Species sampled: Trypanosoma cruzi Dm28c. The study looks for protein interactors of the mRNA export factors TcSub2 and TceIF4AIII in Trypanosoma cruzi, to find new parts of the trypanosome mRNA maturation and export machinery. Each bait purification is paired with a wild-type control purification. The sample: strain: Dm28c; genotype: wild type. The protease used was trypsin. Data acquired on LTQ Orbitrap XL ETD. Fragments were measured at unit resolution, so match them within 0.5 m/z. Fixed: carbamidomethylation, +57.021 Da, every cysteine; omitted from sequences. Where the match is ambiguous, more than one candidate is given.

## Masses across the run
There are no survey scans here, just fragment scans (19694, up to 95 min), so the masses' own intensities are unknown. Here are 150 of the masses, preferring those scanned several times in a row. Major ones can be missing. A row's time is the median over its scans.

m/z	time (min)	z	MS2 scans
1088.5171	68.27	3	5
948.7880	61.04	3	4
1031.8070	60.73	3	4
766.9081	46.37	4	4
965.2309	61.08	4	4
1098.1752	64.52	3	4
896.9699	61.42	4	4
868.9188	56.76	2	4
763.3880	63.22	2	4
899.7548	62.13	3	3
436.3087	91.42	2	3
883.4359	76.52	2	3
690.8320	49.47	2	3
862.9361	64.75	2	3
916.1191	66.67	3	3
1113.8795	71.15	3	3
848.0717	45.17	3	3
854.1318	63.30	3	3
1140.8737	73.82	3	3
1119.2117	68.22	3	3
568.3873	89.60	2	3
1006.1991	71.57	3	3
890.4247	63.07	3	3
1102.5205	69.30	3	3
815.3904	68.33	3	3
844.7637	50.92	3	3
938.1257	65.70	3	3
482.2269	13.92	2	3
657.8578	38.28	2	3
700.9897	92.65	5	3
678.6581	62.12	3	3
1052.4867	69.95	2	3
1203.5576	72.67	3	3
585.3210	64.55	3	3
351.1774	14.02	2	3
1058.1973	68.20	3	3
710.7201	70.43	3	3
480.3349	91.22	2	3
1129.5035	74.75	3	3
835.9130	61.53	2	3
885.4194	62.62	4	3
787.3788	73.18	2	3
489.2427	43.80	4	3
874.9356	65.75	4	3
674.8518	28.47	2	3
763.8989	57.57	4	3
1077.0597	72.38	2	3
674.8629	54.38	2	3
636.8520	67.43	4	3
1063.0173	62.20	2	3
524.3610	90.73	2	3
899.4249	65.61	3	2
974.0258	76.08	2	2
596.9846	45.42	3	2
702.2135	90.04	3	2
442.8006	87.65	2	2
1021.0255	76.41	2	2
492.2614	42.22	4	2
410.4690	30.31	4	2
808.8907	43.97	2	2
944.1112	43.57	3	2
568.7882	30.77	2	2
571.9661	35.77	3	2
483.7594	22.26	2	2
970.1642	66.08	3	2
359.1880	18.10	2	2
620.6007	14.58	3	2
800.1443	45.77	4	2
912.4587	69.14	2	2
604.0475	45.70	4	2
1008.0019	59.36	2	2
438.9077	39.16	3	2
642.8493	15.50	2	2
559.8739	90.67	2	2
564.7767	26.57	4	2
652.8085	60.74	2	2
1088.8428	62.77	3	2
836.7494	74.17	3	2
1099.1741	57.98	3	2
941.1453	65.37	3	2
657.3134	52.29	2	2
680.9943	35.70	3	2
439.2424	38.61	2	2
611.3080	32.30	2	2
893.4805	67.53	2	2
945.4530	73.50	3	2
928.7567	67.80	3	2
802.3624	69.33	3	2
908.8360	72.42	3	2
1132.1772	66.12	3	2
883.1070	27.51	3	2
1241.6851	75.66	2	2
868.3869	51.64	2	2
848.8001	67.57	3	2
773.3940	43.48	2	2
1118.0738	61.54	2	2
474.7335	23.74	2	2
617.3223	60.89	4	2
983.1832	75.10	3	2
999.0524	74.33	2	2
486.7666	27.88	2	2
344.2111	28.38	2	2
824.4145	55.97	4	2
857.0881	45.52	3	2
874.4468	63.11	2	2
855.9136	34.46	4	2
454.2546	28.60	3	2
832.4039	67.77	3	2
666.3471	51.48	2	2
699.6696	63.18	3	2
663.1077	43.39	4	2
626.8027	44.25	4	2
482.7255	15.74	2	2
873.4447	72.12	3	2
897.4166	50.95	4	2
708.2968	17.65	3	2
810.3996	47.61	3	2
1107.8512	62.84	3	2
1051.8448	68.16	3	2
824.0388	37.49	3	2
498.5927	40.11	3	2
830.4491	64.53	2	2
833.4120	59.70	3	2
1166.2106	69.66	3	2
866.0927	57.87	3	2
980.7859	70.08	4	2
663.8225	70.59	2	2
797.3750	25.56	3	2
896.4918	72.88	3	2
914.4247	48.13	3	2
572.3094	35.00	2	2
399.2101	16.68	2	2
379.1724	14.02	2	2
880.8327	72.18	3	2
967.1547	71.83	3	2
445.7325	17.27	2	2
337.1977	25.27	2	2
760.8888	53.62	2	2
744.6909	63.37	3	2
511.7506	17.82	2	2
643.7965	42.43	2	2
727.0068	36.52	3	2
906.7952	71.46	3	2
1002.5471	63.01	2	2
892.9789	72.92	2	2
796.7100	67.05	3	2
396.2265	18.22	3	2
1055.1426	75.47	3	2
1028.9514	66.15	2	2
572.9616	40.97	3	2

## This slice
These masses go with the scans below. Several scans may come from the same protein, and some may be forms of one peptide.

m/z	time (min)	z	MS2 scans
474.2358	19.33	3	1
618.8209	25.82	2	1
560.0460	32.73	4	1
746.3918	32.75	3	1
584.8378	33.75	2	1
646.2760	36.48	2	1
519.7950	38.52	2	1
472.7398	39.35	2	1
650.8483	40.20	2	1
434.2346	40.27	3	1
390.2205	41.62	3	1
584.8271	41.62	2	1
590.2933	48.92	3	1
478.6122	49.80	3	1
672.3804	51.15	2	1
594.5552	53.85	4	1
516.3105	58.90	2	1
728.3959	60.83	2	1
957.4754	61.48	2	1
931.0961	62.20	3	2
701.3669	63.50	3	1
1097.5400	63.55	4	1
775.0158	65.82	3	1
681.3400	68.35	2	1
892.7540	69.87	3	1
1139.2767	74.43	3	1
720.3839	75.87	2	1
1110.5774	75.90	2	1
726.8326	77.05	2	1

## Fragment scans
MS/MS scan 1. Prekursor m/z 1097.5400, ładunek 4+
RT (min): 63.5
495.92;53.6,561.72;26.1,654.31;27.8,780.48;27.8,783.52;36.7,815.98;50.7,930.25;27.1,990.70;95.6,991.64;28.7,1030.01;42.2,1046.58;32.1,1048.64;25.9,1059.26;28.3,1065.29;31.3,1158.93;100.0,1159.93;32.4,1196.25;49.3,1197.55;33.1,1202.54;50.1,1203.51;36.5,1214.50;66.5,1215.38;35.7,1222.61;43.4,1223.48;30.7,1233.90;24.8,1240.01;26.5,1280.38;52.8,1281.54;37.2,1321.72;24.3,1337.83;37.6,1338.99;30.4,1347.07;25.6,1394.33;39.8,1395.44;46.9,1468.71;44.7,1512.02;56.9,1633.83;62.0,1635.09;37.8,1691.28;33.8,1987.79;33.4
Top hit: (ac)-AQQGKVEPQDQDSFLDDQPGIRPIPSFDDMPLHQNLLR
How sure: 0.90
Next best: -
Source protein: Probable eukaryotic initiation factor 4A (Tc00.1047053511585.190, Q4E162)
Interpreted peaks: 654.31: b6, 780.48: y6, 783.52: b7, 930.25: y24(3+), 990.70: y8, 991.64: y8 13C, 1046.58: y27(3+), 1158.93: y20(2+), 1202.54: y31(3+), 1222.61: y21(2+), 1280.38: y22(2+), 1337.83: y23(2+), 1394.33: y24(2+), 1633.83: b29(2+)

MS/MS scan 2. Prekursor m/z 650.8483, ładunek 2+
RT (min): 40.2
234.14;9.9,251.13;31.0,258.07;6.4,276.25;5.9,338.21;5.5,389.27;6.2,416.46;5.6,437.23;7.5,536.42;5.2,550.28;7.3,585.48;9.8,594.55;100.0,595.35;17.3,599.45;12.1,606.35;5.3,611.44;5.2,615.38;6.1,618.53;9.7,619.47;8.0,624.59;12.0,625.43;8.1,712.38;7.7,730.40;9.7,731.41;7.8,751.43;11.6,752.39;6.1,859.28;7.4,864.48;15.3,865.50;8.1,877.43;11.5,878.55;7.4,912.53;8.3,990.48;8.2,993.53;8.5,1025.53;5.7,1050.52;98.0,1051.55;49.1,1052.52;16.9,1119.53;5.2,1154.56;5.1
Top hit: LHGEINTFIEK
How sure: 0.99
Next best: -
Source protein: Glutaredoxin domain-containing protein (TCDM_06702, V5DC17)
Interpreted peaks: 234.14: b2-NH3, 251.13: b2, 258.07: y2-H2O, 276.25: y2, 389.27: y3, 437.23: b4, 536.42: y4, 550.28: b5, 585.48: y10-H2O(2+), 594.55: y10(2+), 751.43: y6, 752.39: y6 13C, 864.48: y7, 865.50: y7 13C, 912.53: b8, 993.53: y8, 1025.53: b9, 1050.52: y9, 1051.55: y9 13C, 1154.56: b10

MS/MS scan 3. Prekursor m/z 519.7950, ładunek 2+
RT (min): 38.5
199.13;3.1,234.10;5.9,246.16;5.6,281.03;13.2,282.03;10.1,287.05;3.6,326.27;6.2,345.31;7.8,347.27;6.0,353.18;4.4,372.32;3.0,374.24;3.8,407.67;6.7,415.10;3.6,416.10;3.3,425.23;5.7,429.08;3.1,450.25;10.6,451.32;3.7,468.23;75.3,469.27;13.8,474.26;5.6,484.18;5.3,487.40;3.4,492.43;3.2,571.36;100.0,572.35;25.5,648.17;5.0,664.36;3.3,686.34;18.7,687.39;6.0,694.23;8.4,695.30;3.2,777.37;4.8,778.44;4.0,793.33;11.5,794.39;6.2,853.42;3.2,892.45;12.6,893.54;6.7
Top hit: (pyro)-QLKDPEVVK
How sure: 0.99
Next best: -
Source protein: Glutaredoxin domain-containing protein (TCDM_06702, V5DC17)
Interpreted peaks: 246.16: y2, 345.31: y3, 353.18: b3, 407.67: y7(2+), 450.25: b4-H2O, 468.23: b4, 469.27: b4 13C, 474.26: y4, 571.36: y5, 572.35: y5 13C, 686.34: y6, 687.39: y6 13C, 694.23: b6, 695.30: b6 13C, 793.33: b7, 794.39: b7 13C, 892.45: b8, 893.54: b8 13C

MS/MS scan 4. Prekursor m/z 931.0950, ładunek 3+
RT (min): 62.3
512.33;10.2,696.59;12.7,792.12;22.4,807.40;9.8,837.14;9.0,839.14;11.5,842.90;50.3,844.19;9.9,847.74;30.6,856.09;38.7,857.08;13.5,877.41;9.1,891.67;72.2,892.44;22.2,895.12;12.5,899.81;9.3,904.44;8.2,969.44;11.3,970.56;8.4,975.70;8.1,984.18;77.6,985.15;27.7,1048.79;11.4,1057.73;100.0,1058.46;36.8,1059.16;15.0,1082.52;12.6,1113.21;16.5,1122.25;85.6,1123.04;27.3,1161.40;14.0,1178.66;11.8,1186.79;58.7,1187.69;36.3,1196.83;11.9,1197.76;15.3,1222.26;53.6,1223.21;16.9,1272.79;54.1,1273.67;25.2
Top hit: SCTAEEFNAAQNQEELSWALSHLR
How sure: 0.99
Next best: -
Source protein: Glutaredoxin domain-containing protein (TCDM_06702, V5DC17)
Interpreted peaks: 512.33: y4, 696.59: y6, 792.12: y13(2+), 807.40: b7-H2O, 856.09: y14(2+), 891.67: y15(2+), 969.44: y8, 970.56: y8 13C, 984.18: y17(2+), 1048.79: b18(2+) or y18-H2O(2+), 1057.73: y18(2+), 1082.52: y9, 1113.21: y19-H2O(2+), 1122.25: y19(2+), 1186.79: y20(2+), 1222.26: y21(2+), 1272.79: y22(2+)

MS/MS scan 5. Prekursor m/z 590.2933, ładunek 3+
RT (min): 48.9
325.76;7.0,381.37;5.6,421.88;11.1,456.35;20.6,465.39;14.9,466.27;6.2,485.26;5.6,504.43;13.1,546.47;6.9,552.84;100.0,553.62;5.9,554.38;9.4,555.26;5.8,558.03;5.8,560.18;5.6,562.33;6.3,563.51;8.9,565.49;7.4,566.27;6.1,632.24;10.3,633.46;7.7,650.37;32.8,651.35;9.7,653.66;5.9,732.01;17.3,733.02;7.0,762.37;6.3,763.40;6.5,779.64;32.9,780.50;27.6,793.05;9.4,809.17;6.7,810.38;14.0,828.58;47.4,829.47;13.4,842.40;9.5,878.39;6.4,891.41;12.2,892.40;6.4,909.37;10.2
Top hit: IPYECVEVEPMFKK
How sure: 0.99
Next best: -
Source protein: Glutaredoxin domain-containing protein (TCDM_06702, V5DC17)
Interpreted peaks: 325.76: y5(2+), 485.26: b4-H2O, 504.43: y8(2+), 552.84: y13(3+), 560.18: b9(2+), 632.24: y5-H2O, 650.37: y5, 651.35: y5 13C, 779.64: y6 or y12(2+), 828.58: y13(2+), 878.39: y7, 891.41: b7, 892.40: b7 13C

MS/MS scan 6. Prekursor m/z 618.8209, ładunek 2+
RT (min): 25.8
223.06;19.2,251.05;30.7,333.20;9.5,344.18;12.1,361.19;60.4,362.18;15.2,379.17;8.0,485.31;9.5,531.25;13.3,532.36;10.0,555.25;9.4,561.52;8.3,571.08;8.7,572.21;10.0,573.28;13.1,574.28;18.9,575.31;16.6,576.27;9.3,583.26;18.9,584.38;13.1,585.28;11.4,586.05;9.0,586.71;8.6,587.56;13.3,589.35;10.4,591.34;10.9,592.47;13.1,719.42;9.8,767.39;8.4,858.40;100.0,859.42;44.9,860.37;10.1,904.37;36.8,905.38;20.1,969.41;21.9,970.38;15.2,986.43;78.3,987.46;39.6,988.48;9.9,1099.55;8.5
Top hit: HIQPTEEQVR
How sure: 0.90
Next best: -
Source protein: Putative retrotransposon hot spot (RHS) protein (C4B63_250g25, A0A2V2UM44)
Interpreted peaks: 223.06: a2, 251.05: b2, 361.19: b3-H2O, 379.17: b3, 531.25: y4, 858.40: y7, 859.42: y7 13C, 969.41: y8-NH3, 970.38: y8-NH3 13C, 986.43: y8, 987.46: y8 13C, 1099.55: y9

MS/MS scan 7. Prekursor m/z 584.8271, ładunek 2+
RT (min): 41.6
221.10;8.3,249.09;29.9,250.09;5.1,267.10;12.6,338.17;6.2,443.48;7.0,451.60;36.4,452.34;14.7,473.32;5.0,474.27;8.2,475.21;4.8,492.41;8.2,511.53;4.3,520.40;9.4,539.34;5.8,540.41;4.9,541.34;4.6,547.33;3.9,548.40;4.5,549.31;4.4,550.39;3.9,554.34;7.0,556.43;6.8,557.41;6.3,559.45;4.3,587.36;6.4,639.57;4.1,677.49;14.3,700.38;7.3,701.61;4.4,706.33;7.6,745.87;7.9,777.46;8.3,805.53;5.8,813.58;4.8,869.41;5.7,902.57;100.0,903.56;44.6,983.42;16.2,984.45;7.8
Top hit: EHPQILLYR
How sure: 0.99
Next best: -
Source protein: Glutaredoxin domain-containing protein (TCDM_06702, V5DC17)
Interpreted peaks: 249.09: b2-H2O, 267.10: b2, 338.17: y2, 451.60: y7(2+), 474.27: b4-H2O, 492.41: b4, 520.40: y8(2+), 547.33: y4-NH3, 587.36: b5-H2O, 677.49: y5, 700.38: b6-H2O, 805.53: y6, 813.58: b7-H2O, 902.57: y7, 903.56: y7 13C

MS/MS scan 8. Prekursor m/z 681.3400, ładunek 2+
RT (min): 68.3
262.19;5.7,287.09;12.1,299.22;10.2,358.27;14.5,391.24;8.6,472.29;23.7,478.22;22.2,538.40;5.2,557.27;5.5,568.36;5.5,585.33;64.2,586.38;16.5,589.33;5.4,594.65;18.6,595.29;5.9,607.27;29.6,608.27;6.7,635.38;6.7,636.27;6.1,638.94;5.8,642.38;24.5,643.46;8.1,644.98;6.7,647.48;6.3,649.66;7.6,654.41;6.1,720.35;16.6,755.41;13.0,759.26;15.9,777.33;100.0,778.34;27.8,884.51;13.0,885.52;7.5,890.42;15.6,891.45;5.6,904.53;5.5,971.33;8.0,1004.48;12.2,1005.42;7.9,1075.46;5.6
Top hit: (ac)-MLANIGLESESR
How sure: 0.99
Next best: -
Source protein: Uncharacterized protein (TCDM_07451, V5BIY9)
Interpreted peaks: 262.19: y2, 287.09: b2, 358.27: b3, 391.24: y3, 472.29: b4, 478.22: y4, 538.40: y10(2+), 557.27: a5, 568.36: b5-NH3, 585.33: b5, 586.38: b5 13C, 589.33: y5-H2O, 607.27: y5, 608.27: y5 13C, 642.38: b6, 643.46: b6 13C, 720.35: y6, 755.41: b7, 777.33: y7, 778.34: y7 13C, 884.51: b8, 885.52: b8 13C, 890.42: y8, 891.45: y8 13C, 1004.48: y9, 1005.42: y9 13C, 1075.46: y10

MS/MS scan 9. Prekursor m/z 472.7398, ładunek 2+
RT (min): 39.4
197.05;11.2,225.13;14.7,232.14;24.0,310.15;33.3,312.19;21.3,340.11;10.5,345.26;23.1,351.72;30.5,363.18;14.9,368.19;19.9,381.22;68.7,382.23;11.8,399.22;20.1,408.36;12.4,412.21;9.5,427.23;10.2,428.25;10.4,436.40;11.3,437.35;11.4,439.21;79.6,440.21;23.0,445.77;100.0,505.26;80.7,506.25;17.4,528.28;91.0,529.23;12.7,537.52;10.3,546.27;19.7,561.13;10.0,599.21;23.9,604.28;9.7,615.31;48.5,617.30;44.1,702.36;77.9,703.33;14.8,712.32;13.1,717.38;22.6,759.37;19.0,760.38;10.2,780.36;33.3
Top hit: EISSFAYK
How sure: 0.99
Next best: -
Source protein: Glutaredoxin domain-containing protein (TCDM_06702, V5DC17)
Interpreted peaks: 225.13: b2-H2O, 310.15: y2, 312.19: b3-H2O, 351.72: y6(2+), 363.18: y3-H2O, 381.22: y3, 382.23: y3 13C, 399.22: b4-H2O, 408.36: y7(2+), 528.28: y4, 529.23: y4 13C, 546.27: b5-H2O, 615.31: y5, 617.30: b6-H2O, 702.36: y6, 703.33: y6 13C, 780.36: b7-H2O

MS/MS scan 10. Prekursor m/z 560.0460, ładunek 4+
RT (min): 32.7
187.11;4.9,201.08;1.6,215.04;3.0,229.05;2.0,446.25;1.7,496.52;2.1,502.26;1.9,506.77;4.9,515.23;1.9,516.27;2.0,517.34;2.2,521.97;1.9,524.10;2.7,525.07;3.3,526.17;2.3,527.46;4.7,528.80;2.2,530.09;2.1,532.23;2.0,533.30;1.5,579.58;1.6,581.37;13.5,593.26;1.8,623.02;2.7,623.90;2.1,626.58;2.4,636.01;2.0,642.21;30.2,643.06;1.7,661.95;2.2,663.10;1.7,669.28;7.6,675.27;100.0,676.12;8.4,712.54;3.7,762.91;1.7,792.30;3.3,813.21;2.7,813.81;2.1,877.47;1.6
Top hit: TLVGLQTTTANAHHTQTSTVR
How sure: 0.99
Next best: -
Source protein: Putative retrotransposon hot spot (RHS) protein (C4B63_250g25, A0A2V2UM44)
Interpreted peaks: 187.11: a2, 215.04: b2, 626.58: y11(2+), 642.21: y18(3+), 661.95: y12(2+), 675.27: y19(3+), 712.54: y13(2+), 792.30: y7

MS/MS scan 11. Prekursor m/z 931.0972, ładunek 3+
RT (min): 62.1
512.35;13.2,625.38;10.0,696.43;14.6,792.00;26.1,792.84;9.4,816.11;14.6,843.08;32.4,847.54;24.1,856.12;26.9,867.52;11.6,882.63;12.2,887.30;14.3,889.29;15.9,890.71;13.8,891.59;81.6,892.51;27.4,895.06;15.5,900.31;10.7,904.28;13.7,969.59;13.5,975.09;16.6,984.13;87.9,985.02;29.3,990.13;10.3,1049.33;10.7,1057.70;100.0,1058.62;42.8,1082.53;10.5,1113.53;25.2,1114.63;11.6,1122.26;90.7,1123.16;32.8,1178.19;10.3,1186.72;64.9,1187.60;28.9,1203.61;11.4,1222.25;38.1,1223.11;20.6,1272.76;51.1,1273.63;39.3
The same precursor as scan 4 and at about the same time. The peaks in common include that scan's y14(2+), y15(2+), y17(2+), y18(2+), y19(2+), y20(2+), y21(2+) and y22(2+).
Top hit: SCTAEEFNAAQNQEELSWALSHLR
How sure: 0.99
Next best: -
Source protein: Glutaredoxin domain-containing protein (TCDM_06702, V5DC17)
Interpreted peaks: 512.35: y4, 625.38: y5, 696.43: y6, 792.00: y13(2+), 856.12: y14(2+), 882.63: y7 or y15-H2O(2+), 891.59: y15(2+), 969.59: y8, 975.09: y17-H2O(2+), 984.13: y17(2+), 1057.70: y18(2+), 1082.53: y9, 1122.26: y19(2+), 1186.72: y20(2+), 1222.25: y21(2+), 1272.76: y22(2+)

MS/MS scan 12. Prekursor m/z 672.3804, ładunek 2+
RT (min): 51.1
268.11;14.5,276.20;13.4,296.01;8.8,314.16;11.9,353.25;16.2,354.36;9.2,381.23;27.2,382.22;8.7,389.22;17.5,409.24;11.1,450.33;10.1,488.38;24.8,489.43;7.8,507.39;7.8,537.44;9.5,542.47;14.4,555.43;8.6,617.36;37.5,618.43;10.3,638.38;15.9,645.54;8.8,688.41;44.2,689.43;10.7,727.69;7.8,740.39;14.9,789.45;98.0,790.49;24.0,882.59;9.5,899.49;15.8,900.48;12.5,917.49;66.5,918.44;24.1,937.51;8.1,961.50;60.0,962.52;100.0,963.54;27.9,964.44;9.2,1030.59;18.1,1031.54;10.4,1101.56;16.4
Top hit: ELALQTAEVITR
How sure: 0.99
Next best: -
Source protein: Probable eukaryotic initiation factor 4A (Tc00.1047053511585.190, Q4E162)
Interpreted peaks: 276.20: y2, 314.16: b3, 389.22: y3, 409.24: b4-H2O, 488.38: y4, 489.43: y4 13C, 537.44: b5-H2O, 542.47: y10-H2O(2+), 555.43: b5, 617.36: y5, 618.43: y5 13C, 638.38: b6-H2O, 688.41: y6, 689.43: y6 13C, 789.45: y7, 790.49: y7 13C, 899.49: y8-H2O, 917.49: y8, 918.44: y8 13C, 937.51: b9-H2O, 1030.59: y9, 1031.54: y9 13C, 1101.56: y10

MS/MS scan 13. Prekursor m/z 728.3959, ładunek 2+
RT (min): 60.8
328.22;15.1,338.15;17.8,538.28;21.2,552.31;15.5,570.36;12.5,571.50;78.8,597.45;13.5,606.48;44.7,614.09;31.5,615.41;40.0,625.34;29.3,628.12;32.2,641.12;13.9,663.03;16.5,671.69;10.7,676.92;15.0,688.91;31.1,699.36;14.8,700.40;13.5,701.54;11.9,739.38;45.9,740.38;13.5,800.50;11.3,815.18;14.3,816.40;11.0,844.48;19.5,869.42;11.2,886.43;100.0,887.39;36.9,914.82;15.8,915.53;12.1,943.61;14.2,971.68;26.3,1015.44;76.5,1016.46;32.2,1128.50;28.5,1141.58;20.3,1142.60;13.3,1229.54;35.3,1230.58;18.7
Top hit: LLTLEFNSSLYR
How sure: 0.99
Next best: -
Source protein: Glutaredoxin domain-containing protein (TCDM_06702, V5DC17)
Interpreted peaks: 328.22: b3, 338.15: y2, 538.28: y4, 552.31: b5-H2O, 570.36: b5, 606.48: y10-H2O(2+), 615.41: y10(2+), 625.34: y5, 663.03: y11-H2O(2+), 699.36: b6-H2O, 739.38: y6, 740.38: y6 13C, 869.42: y7-NH3, 886.43: y7, 887.39: y7 13C, 1015.44: y8, 1016.46: y8 13C, 1128.50: y9, 1229.54: y10, 1230.58: y10 13C

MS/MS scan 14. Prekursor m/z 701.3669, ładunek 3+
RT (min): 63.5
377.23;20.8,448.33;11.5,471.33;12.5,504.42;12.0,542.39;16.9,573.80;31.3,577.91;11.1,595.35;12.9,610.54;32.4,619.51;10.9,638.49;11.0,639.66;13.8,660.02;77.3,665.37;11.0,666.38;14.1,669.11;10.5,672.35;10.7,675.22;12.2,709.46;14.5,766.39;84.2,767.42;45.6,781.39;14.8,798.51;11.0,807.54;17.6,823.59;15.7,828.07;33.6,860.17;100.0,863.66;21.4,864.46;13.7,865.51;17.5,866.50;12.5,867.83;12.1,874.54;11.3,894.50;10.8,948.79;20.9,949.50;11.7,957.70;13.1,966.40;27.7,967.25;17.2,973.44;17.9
Top hit: AVDGQAPAIALETVGNFATTR
How sure: 0.99
Next best: -
Source protein: U3 small nucleolar ribonucleo protein MPP10 (TCDM_03035, V5BUN6)
Interpreted peaks: 377.23: y3, 448.33: y4, 471.33: b5, 504.42: b11(2+), 542.39: b6, 595.35: y5, 610.54: b13-H2O(2+), 619.51: b13(2+), 660.02: b14-H2O(2+), 669.11: b14(2+), 709.46: y6, 766.39: y7, 767.42: y7 13C, 781.39: y15(2+), 823.59: b9, 828.07: b17(2+), 863.66: b18(2+), 865.51: y8, 866.50: y8 13C, 894.50: b10, 949.50: y9-NH3, 966.40: y9 or y19(2+)

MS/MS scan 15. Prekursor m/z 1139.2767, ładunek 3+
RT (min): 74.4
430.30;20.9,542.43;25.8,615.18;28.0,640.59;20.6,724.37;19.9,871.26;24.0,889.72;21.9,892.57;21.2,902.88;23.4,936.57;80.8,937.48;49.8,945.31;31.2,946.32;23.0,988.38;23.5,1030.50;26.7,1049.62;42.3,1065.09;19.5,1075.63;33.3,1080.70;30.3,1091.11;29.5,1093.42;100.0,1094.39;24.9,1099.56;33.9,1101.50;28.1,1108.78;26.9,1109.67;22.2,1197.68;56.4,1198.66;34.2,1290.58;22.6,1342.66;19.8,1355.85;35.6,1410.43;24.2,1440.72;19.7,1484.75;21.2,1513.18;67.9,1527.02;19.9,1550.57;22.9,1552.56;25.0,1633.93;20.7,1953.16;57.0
Top hit: not identified

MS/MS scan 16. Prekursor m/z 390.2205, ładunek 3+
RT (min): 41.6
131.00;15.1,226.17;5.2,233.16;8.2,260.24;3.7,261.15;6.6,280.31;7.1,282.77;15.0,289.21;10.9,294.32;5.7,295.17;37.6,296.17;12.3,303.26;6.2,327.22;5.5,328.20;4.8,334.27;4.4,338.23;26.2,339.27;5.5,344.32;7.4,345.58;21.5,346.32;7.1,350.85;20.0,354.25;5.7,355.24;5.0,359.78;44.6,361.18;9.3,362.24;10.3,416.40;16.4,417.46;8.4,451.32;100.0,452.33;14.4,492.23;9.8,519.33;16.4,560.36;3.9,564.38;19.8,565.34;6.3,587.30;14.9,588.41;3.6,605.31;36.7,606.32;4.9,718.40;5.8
Top hit: EHPQILLYR
How sure: 0.99
Next best: -
Source protein: Glutaredoxin domain-containing protein (TCDM_06702, V5DC17)
Interpreted peaks: 226.17: y3(2+), 282.77: y4(2+), 294.32: b5-H2O(2+), 303.26: b5(2+), 338.23: y2, 350.85: b6-H2O(2+), 359.78: b6(2+), 416.40: b7(2+), 451.32: y3, 452.33: y3 13C, 492.23: b4, 564.38: y4, 565.34: y4 13C, 587.30: b5-H2O, 588.41: b5-H2O 13C, 605.31: b5, 606.32: b5 13C, 718.40: b6

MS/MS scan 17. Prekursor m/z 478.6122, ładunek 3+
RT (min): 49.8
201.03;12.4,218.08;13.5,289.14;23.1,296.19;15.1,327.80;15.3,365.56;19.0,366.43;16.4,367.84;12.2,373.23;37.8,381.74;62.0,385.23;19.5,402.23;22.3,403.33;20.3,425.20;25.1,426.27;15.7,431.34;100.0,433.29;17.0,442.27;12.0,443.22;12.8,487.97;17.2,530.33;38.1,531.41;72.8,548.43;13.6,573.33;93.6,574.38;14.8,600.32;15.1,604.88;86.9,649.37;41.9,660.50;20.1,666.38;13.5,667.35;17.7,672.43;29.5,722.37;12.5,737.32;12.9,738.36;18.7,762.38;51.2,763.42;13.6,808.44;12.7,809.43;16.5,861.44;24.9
Top hit: HNVLQGLVLSPTR
How sure: 0.99
Next best: -
Source protein: Probable eukaryotic initiation factor 4A (Tc00.1047053511585.190, Q4E162)
Interpreted peaks: 373.23: y3, 381.74: b7(2+), 431.34: b8(2+), 442.27: y4-H2O, 443.22: y4-NH3, 487.97: b9(2+), 531.41: b10(2+), 573.33: y5, 574.38: y5 13C, 649.37: b6, 672.43: y6, 762.38: b7, 763.42: b7 13C, 861.44: b8

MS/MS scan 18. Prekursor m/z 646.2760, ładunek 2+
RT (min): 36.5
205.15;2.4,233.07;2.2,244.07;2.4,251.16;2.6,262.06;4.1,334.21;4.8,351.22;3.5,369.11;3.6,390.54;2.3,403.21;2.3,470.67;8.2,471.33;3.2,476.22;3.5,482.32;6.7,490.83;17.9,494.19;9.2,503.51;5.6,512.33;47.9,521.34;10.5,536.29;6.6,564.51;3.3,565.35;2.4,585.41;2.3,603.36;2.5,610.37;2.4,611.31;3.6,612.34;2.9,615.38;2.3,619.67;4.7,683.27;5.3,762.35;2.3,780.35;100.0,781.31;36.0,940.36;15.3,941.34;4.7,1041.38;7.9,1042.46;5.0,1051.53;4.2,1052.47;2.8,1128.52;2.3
Top hit: YSTCPFCGTAK
How sure: 0.99
Next best: -
Source protein: Glutaredoxin domain-containing protein (TCDM_06702, V5DC17)
Interpreted peaks: 233.07: b2-H2O, 251.16: b2, 334.21: b3-H2O, 470.67: y8(2+), 494.19: b4-H2O, 512.33: b4 or y9-H2O(2+), 521.34: y9(2+), 536.29: y5, 683.27: y6, 762.35: y7-H2O, 780.35: y7, 781.31: y7 13C, 940.36: y8, 941.34: y8 13C, 1041.38: y9, 1042.46: y9 13C, 1128.52: y10

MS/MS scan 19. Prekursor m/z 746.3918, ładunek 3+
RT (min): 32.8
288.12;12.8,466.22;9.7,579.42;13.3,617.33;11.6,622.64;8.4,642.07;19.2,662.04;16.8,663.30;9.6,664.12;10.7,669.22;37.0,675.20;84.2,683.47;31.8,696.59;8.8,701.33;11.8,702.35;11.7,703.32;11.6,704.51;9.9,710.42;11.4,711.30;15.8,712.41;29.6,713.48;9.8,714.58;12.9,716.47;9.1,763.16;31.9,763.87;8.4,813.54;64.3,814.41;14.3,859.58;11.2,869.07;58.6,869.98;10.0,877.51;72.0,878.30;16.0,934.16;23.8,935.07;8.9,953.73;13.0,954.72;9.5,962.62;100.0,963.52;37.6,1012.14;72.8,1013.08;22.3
Same neutral mass as scan 10, in a different charge state and at about the same time. Recurring here: scan 10's y12(2+), y13(2+) and y19(3+).
Top hit: TLVGLQTTTANAHHTQTSTVR
How sure: 0.90
Next best: -
Source protein: Putative retrotransposon hot spot (RHS) protein (C4B63_250g25, A0A2V2UM44)
Interpreted peaks: 466.22: b5-H2O, 662.04: y12(2+), 675.20: y19(3+), 712.41: y13(2+), 714.58: b14-H2O(2+), 763.16: y14(2+), 813.54: y15(2+), 877.51: y16(2+), 934.16: y17(2+), 962.62: y18(2+), 1012.14: y19(2+)

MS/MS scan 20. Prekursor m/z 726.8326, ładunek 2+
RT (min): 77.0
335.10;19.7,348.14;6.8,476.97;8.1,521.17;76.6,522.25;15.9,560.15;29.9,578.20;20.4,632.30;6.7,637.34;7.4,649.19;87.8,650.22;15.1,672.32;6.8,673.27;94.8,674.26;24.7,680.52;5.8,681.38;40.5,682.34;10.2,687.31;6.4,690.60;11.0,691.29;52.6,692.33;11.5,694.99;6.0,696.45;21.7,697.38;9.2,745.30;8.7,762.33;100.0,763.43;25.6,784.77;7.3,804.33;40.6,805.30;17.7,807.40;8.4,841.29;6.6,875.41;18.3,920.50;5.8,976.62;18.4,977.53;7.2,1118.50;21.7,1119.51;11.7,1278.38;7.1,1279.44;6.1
Top hit: unidentified

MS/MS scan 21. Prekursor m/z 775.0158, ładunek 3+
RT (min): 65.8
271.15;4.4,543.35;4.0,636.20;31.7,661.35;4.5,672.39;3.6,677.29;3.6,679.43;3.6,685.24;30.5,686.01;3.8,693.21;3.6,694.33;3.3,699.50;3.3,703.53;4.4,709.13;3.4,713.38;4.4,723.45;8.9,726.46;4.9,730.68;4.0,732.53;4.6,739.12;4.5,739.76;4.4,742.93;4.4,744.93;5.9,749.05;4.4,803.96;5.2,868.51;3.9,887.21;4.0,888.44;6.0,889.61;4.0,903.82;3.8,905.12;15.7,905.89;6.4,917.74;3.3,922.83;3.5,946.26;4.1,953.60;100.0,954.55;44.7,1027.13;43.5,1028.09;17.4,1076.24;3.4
Top hit: none found

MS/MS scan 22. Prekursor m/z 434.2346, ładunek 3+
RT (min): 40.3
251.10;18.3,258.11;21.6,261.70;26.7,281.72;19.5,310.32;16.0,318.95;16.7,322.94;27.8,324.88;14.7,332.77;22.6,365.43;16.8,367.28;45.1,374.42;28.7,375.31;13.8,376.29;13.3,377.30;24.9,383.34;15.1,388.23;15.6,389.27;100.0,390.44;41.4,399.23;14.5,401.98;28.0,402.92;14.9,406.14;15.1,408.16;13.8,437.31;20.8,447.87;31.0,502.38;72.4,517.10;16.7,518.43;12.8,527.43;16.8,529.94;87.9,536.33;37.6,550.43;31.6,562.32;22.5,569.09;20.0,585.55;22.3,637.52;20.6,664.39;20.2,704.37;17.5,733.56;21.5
The same neutral mass as scan 2, in a different charge state and at about the same time. Recurring here: scan 2's b2, b4, b5, y3 and y4.
Top hit: LHGEINTFIEK
How sure: 0.99
Next best: -
Source protein: Glutaredoxin domain-containing protein (TCDM_06702, V5DC17)
Interpreted peaks: 251.10: b2, 332.77: b6(2+), 383.34: b7(2+), 389.27: y3, 437.31: b4, 447.87: b8-H2O(2+), 536.33: y4, 550.43: b5, 637.52: y5, 664.39: b6

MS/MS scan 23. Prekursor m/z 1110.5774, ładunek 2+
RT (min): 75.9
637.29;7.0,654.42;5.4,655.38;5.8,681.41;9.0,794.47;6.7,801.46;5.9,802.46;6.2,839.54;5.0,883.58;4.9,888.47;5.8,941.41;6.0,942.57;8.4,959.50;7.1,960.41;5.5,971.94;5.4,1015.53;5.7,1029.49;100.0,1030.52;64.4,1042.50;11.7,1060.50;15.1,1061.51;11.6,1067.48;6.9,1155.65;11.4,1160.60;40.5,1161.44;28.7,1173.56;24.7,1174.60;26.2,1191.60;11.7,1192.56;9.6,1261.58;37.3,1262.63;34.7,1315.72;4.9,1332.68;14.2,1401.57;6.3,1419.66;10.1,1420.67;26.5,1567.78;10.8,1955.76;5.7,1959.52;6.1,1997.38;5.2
Top hit: EIQVALFSATMPDDVLELTK
How sure: 0.90
Next best: -
Source protein: Probable eukaryotic initiation factor 4A (Tc00.1047053511585.190, Q4E162)
Interpreted peaks: 637.29: b6-NH3, 654.42: b6, 801.46: b7, 888.47: b8, 941.41: b9-H2O, 942.57: b9-NH3, 959.50: b9, 960.41: b9 13C, 1029.49: y9, 1030.52: y9 13C, 1042.50: b10-H2O, 1060.50: b10, 1061.51: b10 13C, 1160.60: y10, 1161.44: y10 13C, 1173.56: b11-H2O, 1174.60: b11-NH3, 1191.60: b11, 1192.56: b11 13C, 1261.58: y11, 1262.63: y11 13C, 1315.72: y12-NH3, 1332.68: y12, 1401.57: y13-H2O, 1419.66: y13

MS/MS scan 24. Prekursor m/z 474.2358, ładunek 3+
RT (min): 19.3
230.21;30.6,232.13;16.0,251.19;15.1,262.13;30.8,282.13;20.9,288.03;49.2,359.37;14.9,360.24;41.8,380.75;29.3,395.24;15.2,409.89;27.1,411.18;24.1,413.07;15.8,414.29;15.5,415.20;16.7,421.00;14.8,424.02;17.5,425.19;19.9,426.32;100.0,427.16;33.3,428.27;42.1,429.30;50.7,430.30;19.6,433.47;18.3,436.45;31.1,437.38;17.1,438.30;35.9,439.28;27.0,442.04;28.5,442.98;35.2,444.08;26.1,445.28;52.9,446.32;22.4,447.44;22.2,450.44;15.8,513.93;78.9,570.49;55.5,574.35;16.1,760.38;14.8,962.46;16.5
Top hit: SGHLHEGEDVKGR
How sure: 0.99
Next best: -
Source protein: Glutaredoxin domain-containing protein (TCDM_06702, V5DC17)
Interpreted peaks: 230.21: y4(2+), 232.13: y2, 282.13: b3, 360.24: y3, 380.75: y7(2+) or y10(3+), 395.24: b4, 415.20: b8-H2O(2+), 424.02: b8(2+), 426.32: y11(3+), 445.28: y8(2+), 513.93: y9(2+), 570.49: y10(2+), 574.35: y5, 760.38: y7, 962.46: b9

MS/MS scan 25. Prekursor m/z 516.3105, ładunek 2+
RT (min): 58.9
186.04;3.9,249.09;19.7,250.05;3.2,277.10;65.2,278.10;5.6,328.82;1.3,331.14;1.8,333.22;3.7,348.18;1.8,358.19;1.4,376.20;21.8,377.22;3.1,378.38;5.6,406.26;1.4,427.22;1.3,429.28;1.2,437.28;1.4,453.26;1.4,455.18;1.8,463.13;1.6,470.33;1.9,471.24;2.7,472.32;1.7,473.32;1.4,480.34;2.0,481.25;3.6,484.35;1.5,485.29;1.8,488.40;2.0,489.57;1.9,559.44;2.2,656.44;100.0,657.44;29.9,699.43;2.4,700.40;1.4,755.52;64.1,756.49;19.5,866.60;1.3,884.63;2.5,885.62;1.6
Top hit: FEVPLISVK
How sure: 0.99
Next best: -
Source protein: Uncharacterized protein (C4B63_46g53, A0A2V2V9K1)
Interpreted peaks: 249.09: a2, 277.10: b2, 333.22: y3, 376.20: b3, 377.22: b3 13C, 378.38: y7(2+), 559.44: y5, 656.44: y6, 657.44: y6 13C, 699.43: b6, 700.40: b6 13C, 755.52: y7, 756.49: y7 13C, 884.63: y8

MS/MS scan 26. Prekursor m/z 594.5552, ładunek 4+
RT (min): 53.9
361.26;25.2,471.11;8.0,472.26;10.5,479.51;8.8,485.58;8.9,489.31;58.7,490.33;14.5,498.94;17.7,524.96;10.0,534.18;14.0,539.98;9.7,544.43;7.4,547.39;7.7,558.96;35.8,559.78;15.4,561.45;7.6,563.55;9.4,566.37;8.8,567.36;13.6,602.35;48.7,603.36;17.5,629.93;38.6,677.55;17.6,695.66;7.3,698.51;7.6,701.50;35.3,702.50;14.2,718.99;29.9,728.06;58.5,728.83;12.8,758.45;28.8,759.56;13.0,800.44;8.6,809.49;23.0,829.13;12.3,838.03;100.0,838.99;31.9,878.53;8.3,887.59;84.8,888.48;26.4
Top hit: FHGGSKPDLADLDTYGVLQSVR
How sure: 0.90
Next best: -
Source protein: Glutaredoxin domain-containing protein (TCDM_06702, V5DC17)
Interpreted peaks: 361.26: y3, 472.26: y4-NH3, 489.31: y4, 490.33: y4 13C, 558.96: b16(3+), 563.55: b11(2+), 602.35: y5, 603.36: y5 13C, 629.93: b18(3+), 677.55: b13(2+), 701.50: y6, 702.50: y6 13C, 718.99: y13(2+) or b14-H2O(2+), 728.06: b14(2+), 758.45: y7, 759.56: y7 13C, 800.44: b15-H2O(2+), 809.49: b15(2+), 829.13: b16-H2O(2+), 838.03: b16(2+), 878.53: b17-H2O(2+), 887.59: b17(2+)

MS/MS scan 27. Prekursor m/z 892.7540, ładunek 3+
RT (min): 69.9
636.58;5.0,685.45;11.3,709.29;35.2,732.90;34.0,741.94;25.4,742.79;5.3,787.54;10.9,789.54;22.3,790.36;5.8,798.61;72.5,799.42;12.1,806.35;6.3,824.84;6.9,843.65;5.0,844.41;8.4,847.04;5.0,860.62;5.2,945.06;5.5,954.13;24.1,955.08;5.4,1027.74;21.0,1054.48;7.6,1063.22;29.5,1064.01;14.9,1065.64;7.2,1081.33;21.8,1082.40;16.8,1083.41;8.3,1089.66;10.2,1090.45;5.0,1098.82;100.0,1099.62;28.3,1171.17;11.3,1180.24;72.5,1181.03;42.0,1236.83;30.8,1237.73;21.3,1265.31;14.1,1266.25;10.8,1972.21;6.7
Top hit: EIESHYHTQIDELPVDFAAYLGE
How sure: 0.90
Next best: -
Source protein: Probable eukaryotic initiation factor 4A (Tc00.1047053511585.190, Q4E162)
Interpreted peaks: 636.58: b16(3+), 685.45: b17(3+), 709.29: b18(3+), 732.90: b19(3+) or b12-H2O(2+), 741.94: b12(2+), 789.54: b13-H2O(2+), 798.61: b13(2+), 824.84: b21(3+), 847.04: b14(2+), 945.06: b16-H2O(2+), 954.13: b16(2+), 1027.74: b17(2+), 1063.22: b18(2+), 1081.33: y10, 1082.40: y10 13C, 1089.66: b19-H2O(2+), 1098.82: b19(2+), 1171.17: b20-H2O(2+), 1180.24: b20(2+), 1236.83: b21(2+), 1265.31: b22(2+) or y22-H2O(2+)

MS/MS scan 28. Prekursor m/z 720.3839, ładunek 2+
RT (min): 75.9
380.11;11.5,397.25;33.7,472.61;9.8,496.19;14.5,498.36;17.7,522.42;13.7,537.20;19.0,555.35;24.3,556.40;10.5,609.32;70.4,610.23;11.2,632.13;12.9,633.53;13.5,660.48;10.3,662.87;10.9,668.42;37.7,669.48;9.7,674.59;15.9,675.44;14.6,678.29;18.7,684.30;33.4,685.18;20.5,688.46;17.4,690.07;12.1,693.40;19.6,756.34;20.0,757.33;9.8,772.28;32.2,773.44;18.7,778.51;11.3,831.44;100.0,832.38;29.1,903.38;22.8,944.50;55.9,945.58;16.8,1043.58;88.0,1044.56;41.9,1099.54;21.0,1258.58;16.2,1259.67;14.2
Top hit: IVGAPVMYLVSQY
How sure: 0.99
Next best: -
Source protein: Glutaredoxin domain-containing protein (TCDM_06702, V5DC17)
Interpreted peaks: 380.11: y3-NH3, 397.25: y3, 496.19: y4, 537.20: b6, 609.32: y5, 610.23: y5 13C, 668.42: b7, 669.48: b7 13C, 772.28: y6, 773.44: y6 13C, 831.44: b8, 832.38: b8 13C, 903.38: y7, 944.50: b9, 945.58: b9 13C, 1043.58: b10, 1044.56: b10 13C, 1099.54: y9, 1258.58: b12, 1259.67: b12 13C

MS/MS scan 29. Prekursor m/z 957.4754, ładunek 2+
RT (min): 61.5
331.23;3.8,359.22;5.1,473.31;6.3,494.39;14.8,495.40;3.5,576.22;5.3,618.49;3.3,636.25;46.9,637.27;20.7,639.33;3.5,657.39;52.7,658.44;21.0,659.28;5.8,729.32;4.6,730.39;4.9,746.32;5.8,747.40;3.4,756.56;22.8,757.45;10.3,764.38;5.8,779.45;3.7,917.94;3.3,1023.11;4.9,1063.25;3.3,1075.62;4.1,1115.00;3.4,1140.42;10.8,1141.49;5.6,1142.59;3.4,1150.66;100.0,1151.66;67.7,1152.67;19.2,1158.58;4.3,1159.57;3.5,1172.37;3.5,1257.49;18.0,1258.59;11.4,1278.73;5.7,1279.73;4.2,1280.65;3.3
Top hit: unknown

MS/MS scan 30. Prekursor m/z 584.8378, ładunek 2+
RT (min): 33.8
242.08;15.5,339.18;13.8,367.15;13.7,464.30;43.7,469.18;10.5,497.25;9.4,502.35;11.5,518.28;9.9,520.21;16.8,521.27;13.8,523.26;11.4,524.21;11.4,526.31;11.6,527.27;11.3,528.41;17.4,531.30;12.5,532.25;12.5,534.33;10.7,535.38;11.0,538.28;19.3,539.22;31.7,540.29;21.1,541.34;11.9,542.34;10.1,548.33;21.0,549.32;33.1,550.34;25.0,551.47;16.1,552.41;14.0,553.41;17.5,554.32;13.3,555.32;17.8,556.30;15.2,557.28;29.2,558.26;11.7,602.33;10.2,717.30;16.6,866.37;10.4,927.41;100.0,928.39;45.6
Top hit: LKPLDAEVQR
How sure: 0.98
Next best: -
Source protein: Uncharacterized protein (TCDM_07451, V5BIY9)
Interpreted peaks: 242.08: b2, 339.18: b3, 464.30: y8(2+), 528.41: y9(2+), 531.30: y4, 549.32: b5-H2O, 602.33: y5, 717.30: y6, 866.37: b8, 927.41: y8, 928.39: y8 13C

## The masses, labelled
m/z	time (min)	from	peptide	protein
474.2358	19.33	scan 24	SGHLHEGEDVKGR	Glutaredoxin domain-containing protein (V5DC17)
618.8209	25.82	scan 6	HIQPTEEQVR	Putative retrotransposon hot spot (RHS) protein (A0A2V2UM44)
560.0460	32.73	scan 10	TLVGLQTTTANAHHTQTSTVR	Putative retrotransposon hot spot (RHS) protein (A0A2V2UM44)
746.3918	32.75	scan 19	TLVGLQTTTANAHHTQTSTVR	Putative retrotransposon hot spot (RHS) protein (A0A2V2UM44)
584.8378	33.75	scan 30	LKPLDAEVQR	Uncharacterized protein (V5BIY9)
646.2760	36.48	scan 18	YSTCPFCGTAK	Glutaredoxin domain-containing protein (V5DC17)
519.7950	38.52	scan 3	(pyro)-QLKDPEVVK	Glutaredoxin domain-containing protein (V5DC17)
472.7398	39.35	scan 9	EISSFAYK	Glutaredoxin domain-containing protein (V5DC17)
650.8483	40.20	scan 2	LHGEINTFIEK	Glutaredoxin domain-containing protein (V5DC17)
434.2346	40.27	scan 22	LHGEINTFIEK	Glutaredoxin domain-containing protein (V5DC17)
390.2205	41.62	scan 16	EHPQILLYR	Glutaredoxin domain-containing protein (V5DC17)
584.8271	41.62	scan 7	EHPQILLYR	Glutaredoxin domain-containing protein (V5DC17)
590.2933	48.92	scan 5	IPYECVEVEPMFKK	Glutaredoxin domain-containing protein (V5DC17)
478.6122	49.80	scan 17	HNVLQGLVLSPTR	Tc00.1047053511585.190
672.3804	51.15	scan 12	ELALQTAEVITR	Tc00.1047053511585.190
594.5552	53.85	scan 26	FHGGSKPDLADLDTYGVLQSVR	Glutaredoxin domain-containing protein (V5DC17)
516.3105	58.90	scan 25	FEVPLISVK	Uncharacterized protein (A0A2V2V9K1)
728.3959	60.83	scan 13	LLTLEFNSSLYR	Glutaredoxin domain-containing protein (V5DC17)
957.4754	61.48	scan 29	unassigned	-
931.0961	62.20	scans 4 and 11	SCTAEEFNAAQNQEELSWALSHLR	Glutaredoxin domain-containing protein (V5DC17)
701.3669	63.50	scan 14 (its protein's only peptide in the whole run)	AVDGQAPAIALETVGNFATTR	U3 small nucleolar ribonucleo protein MPP10 (V5BUN6) (rests on one peptide)
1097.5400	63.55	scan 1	(ac)-AQQGKVEPQDQDSFLDDQPGIRPIPSFDDMPLHQNLLR	Tc00.1047053511585.190
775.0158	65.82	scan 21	unassigned	-
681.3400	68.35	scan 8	(ac)-MLANIGLESESR	Uncharacterized protein (V5BIY9)
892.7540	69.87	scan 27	EIESHYHTQIDELPVDFAAYLGE	Tc00.1047053511585.190
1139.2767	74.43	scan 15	unassigned	-
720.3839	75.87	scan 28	IVGAPVMYLVSQY	Glutaredoxin domain-containing protein (V5DC17)
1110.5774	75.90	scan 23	EIQVALFSATMPDDVLELTK	Tc00.1047053511585.190
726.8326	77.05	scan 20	unassigned	-

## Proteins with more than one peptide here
- Scans 1, 12, 17, 23 and 27: 5 peptides of Probable eukaryotic initiation factor 4A (Tc00.1047053511585.190, Q4E162). These scans cover residues 2-39, 92-116, 203-222 and 382-404 of its 404 residues.
- Scans 2, 3, 4, 5, 7, 9, 11, 13, 16, 18, 22, 24, 26 and 28: 11 peptides of Glutaredoxin domain-containing protein (TCDM_06702, V5DC17). These scans cover residues 66-89, 93-112, 120-141, 177-185, 197-208, 232-244, 253-276 and 285-306 of its 338 residues.
- Scans 6, 10 and 19: 2 peptides of Putative retrotransposon hot spot (RHS) protein (C4B63_250g25, A0A2V2UM44). These scans cover residues 196-205 and 438-458 of its 544 residues.
- Scans 8 and 30: 2 peptides of Uncharacterized protein (TCDM_07451, V5BIY9). These scans cover residues 1-12 and 123-132 of its 238 residues.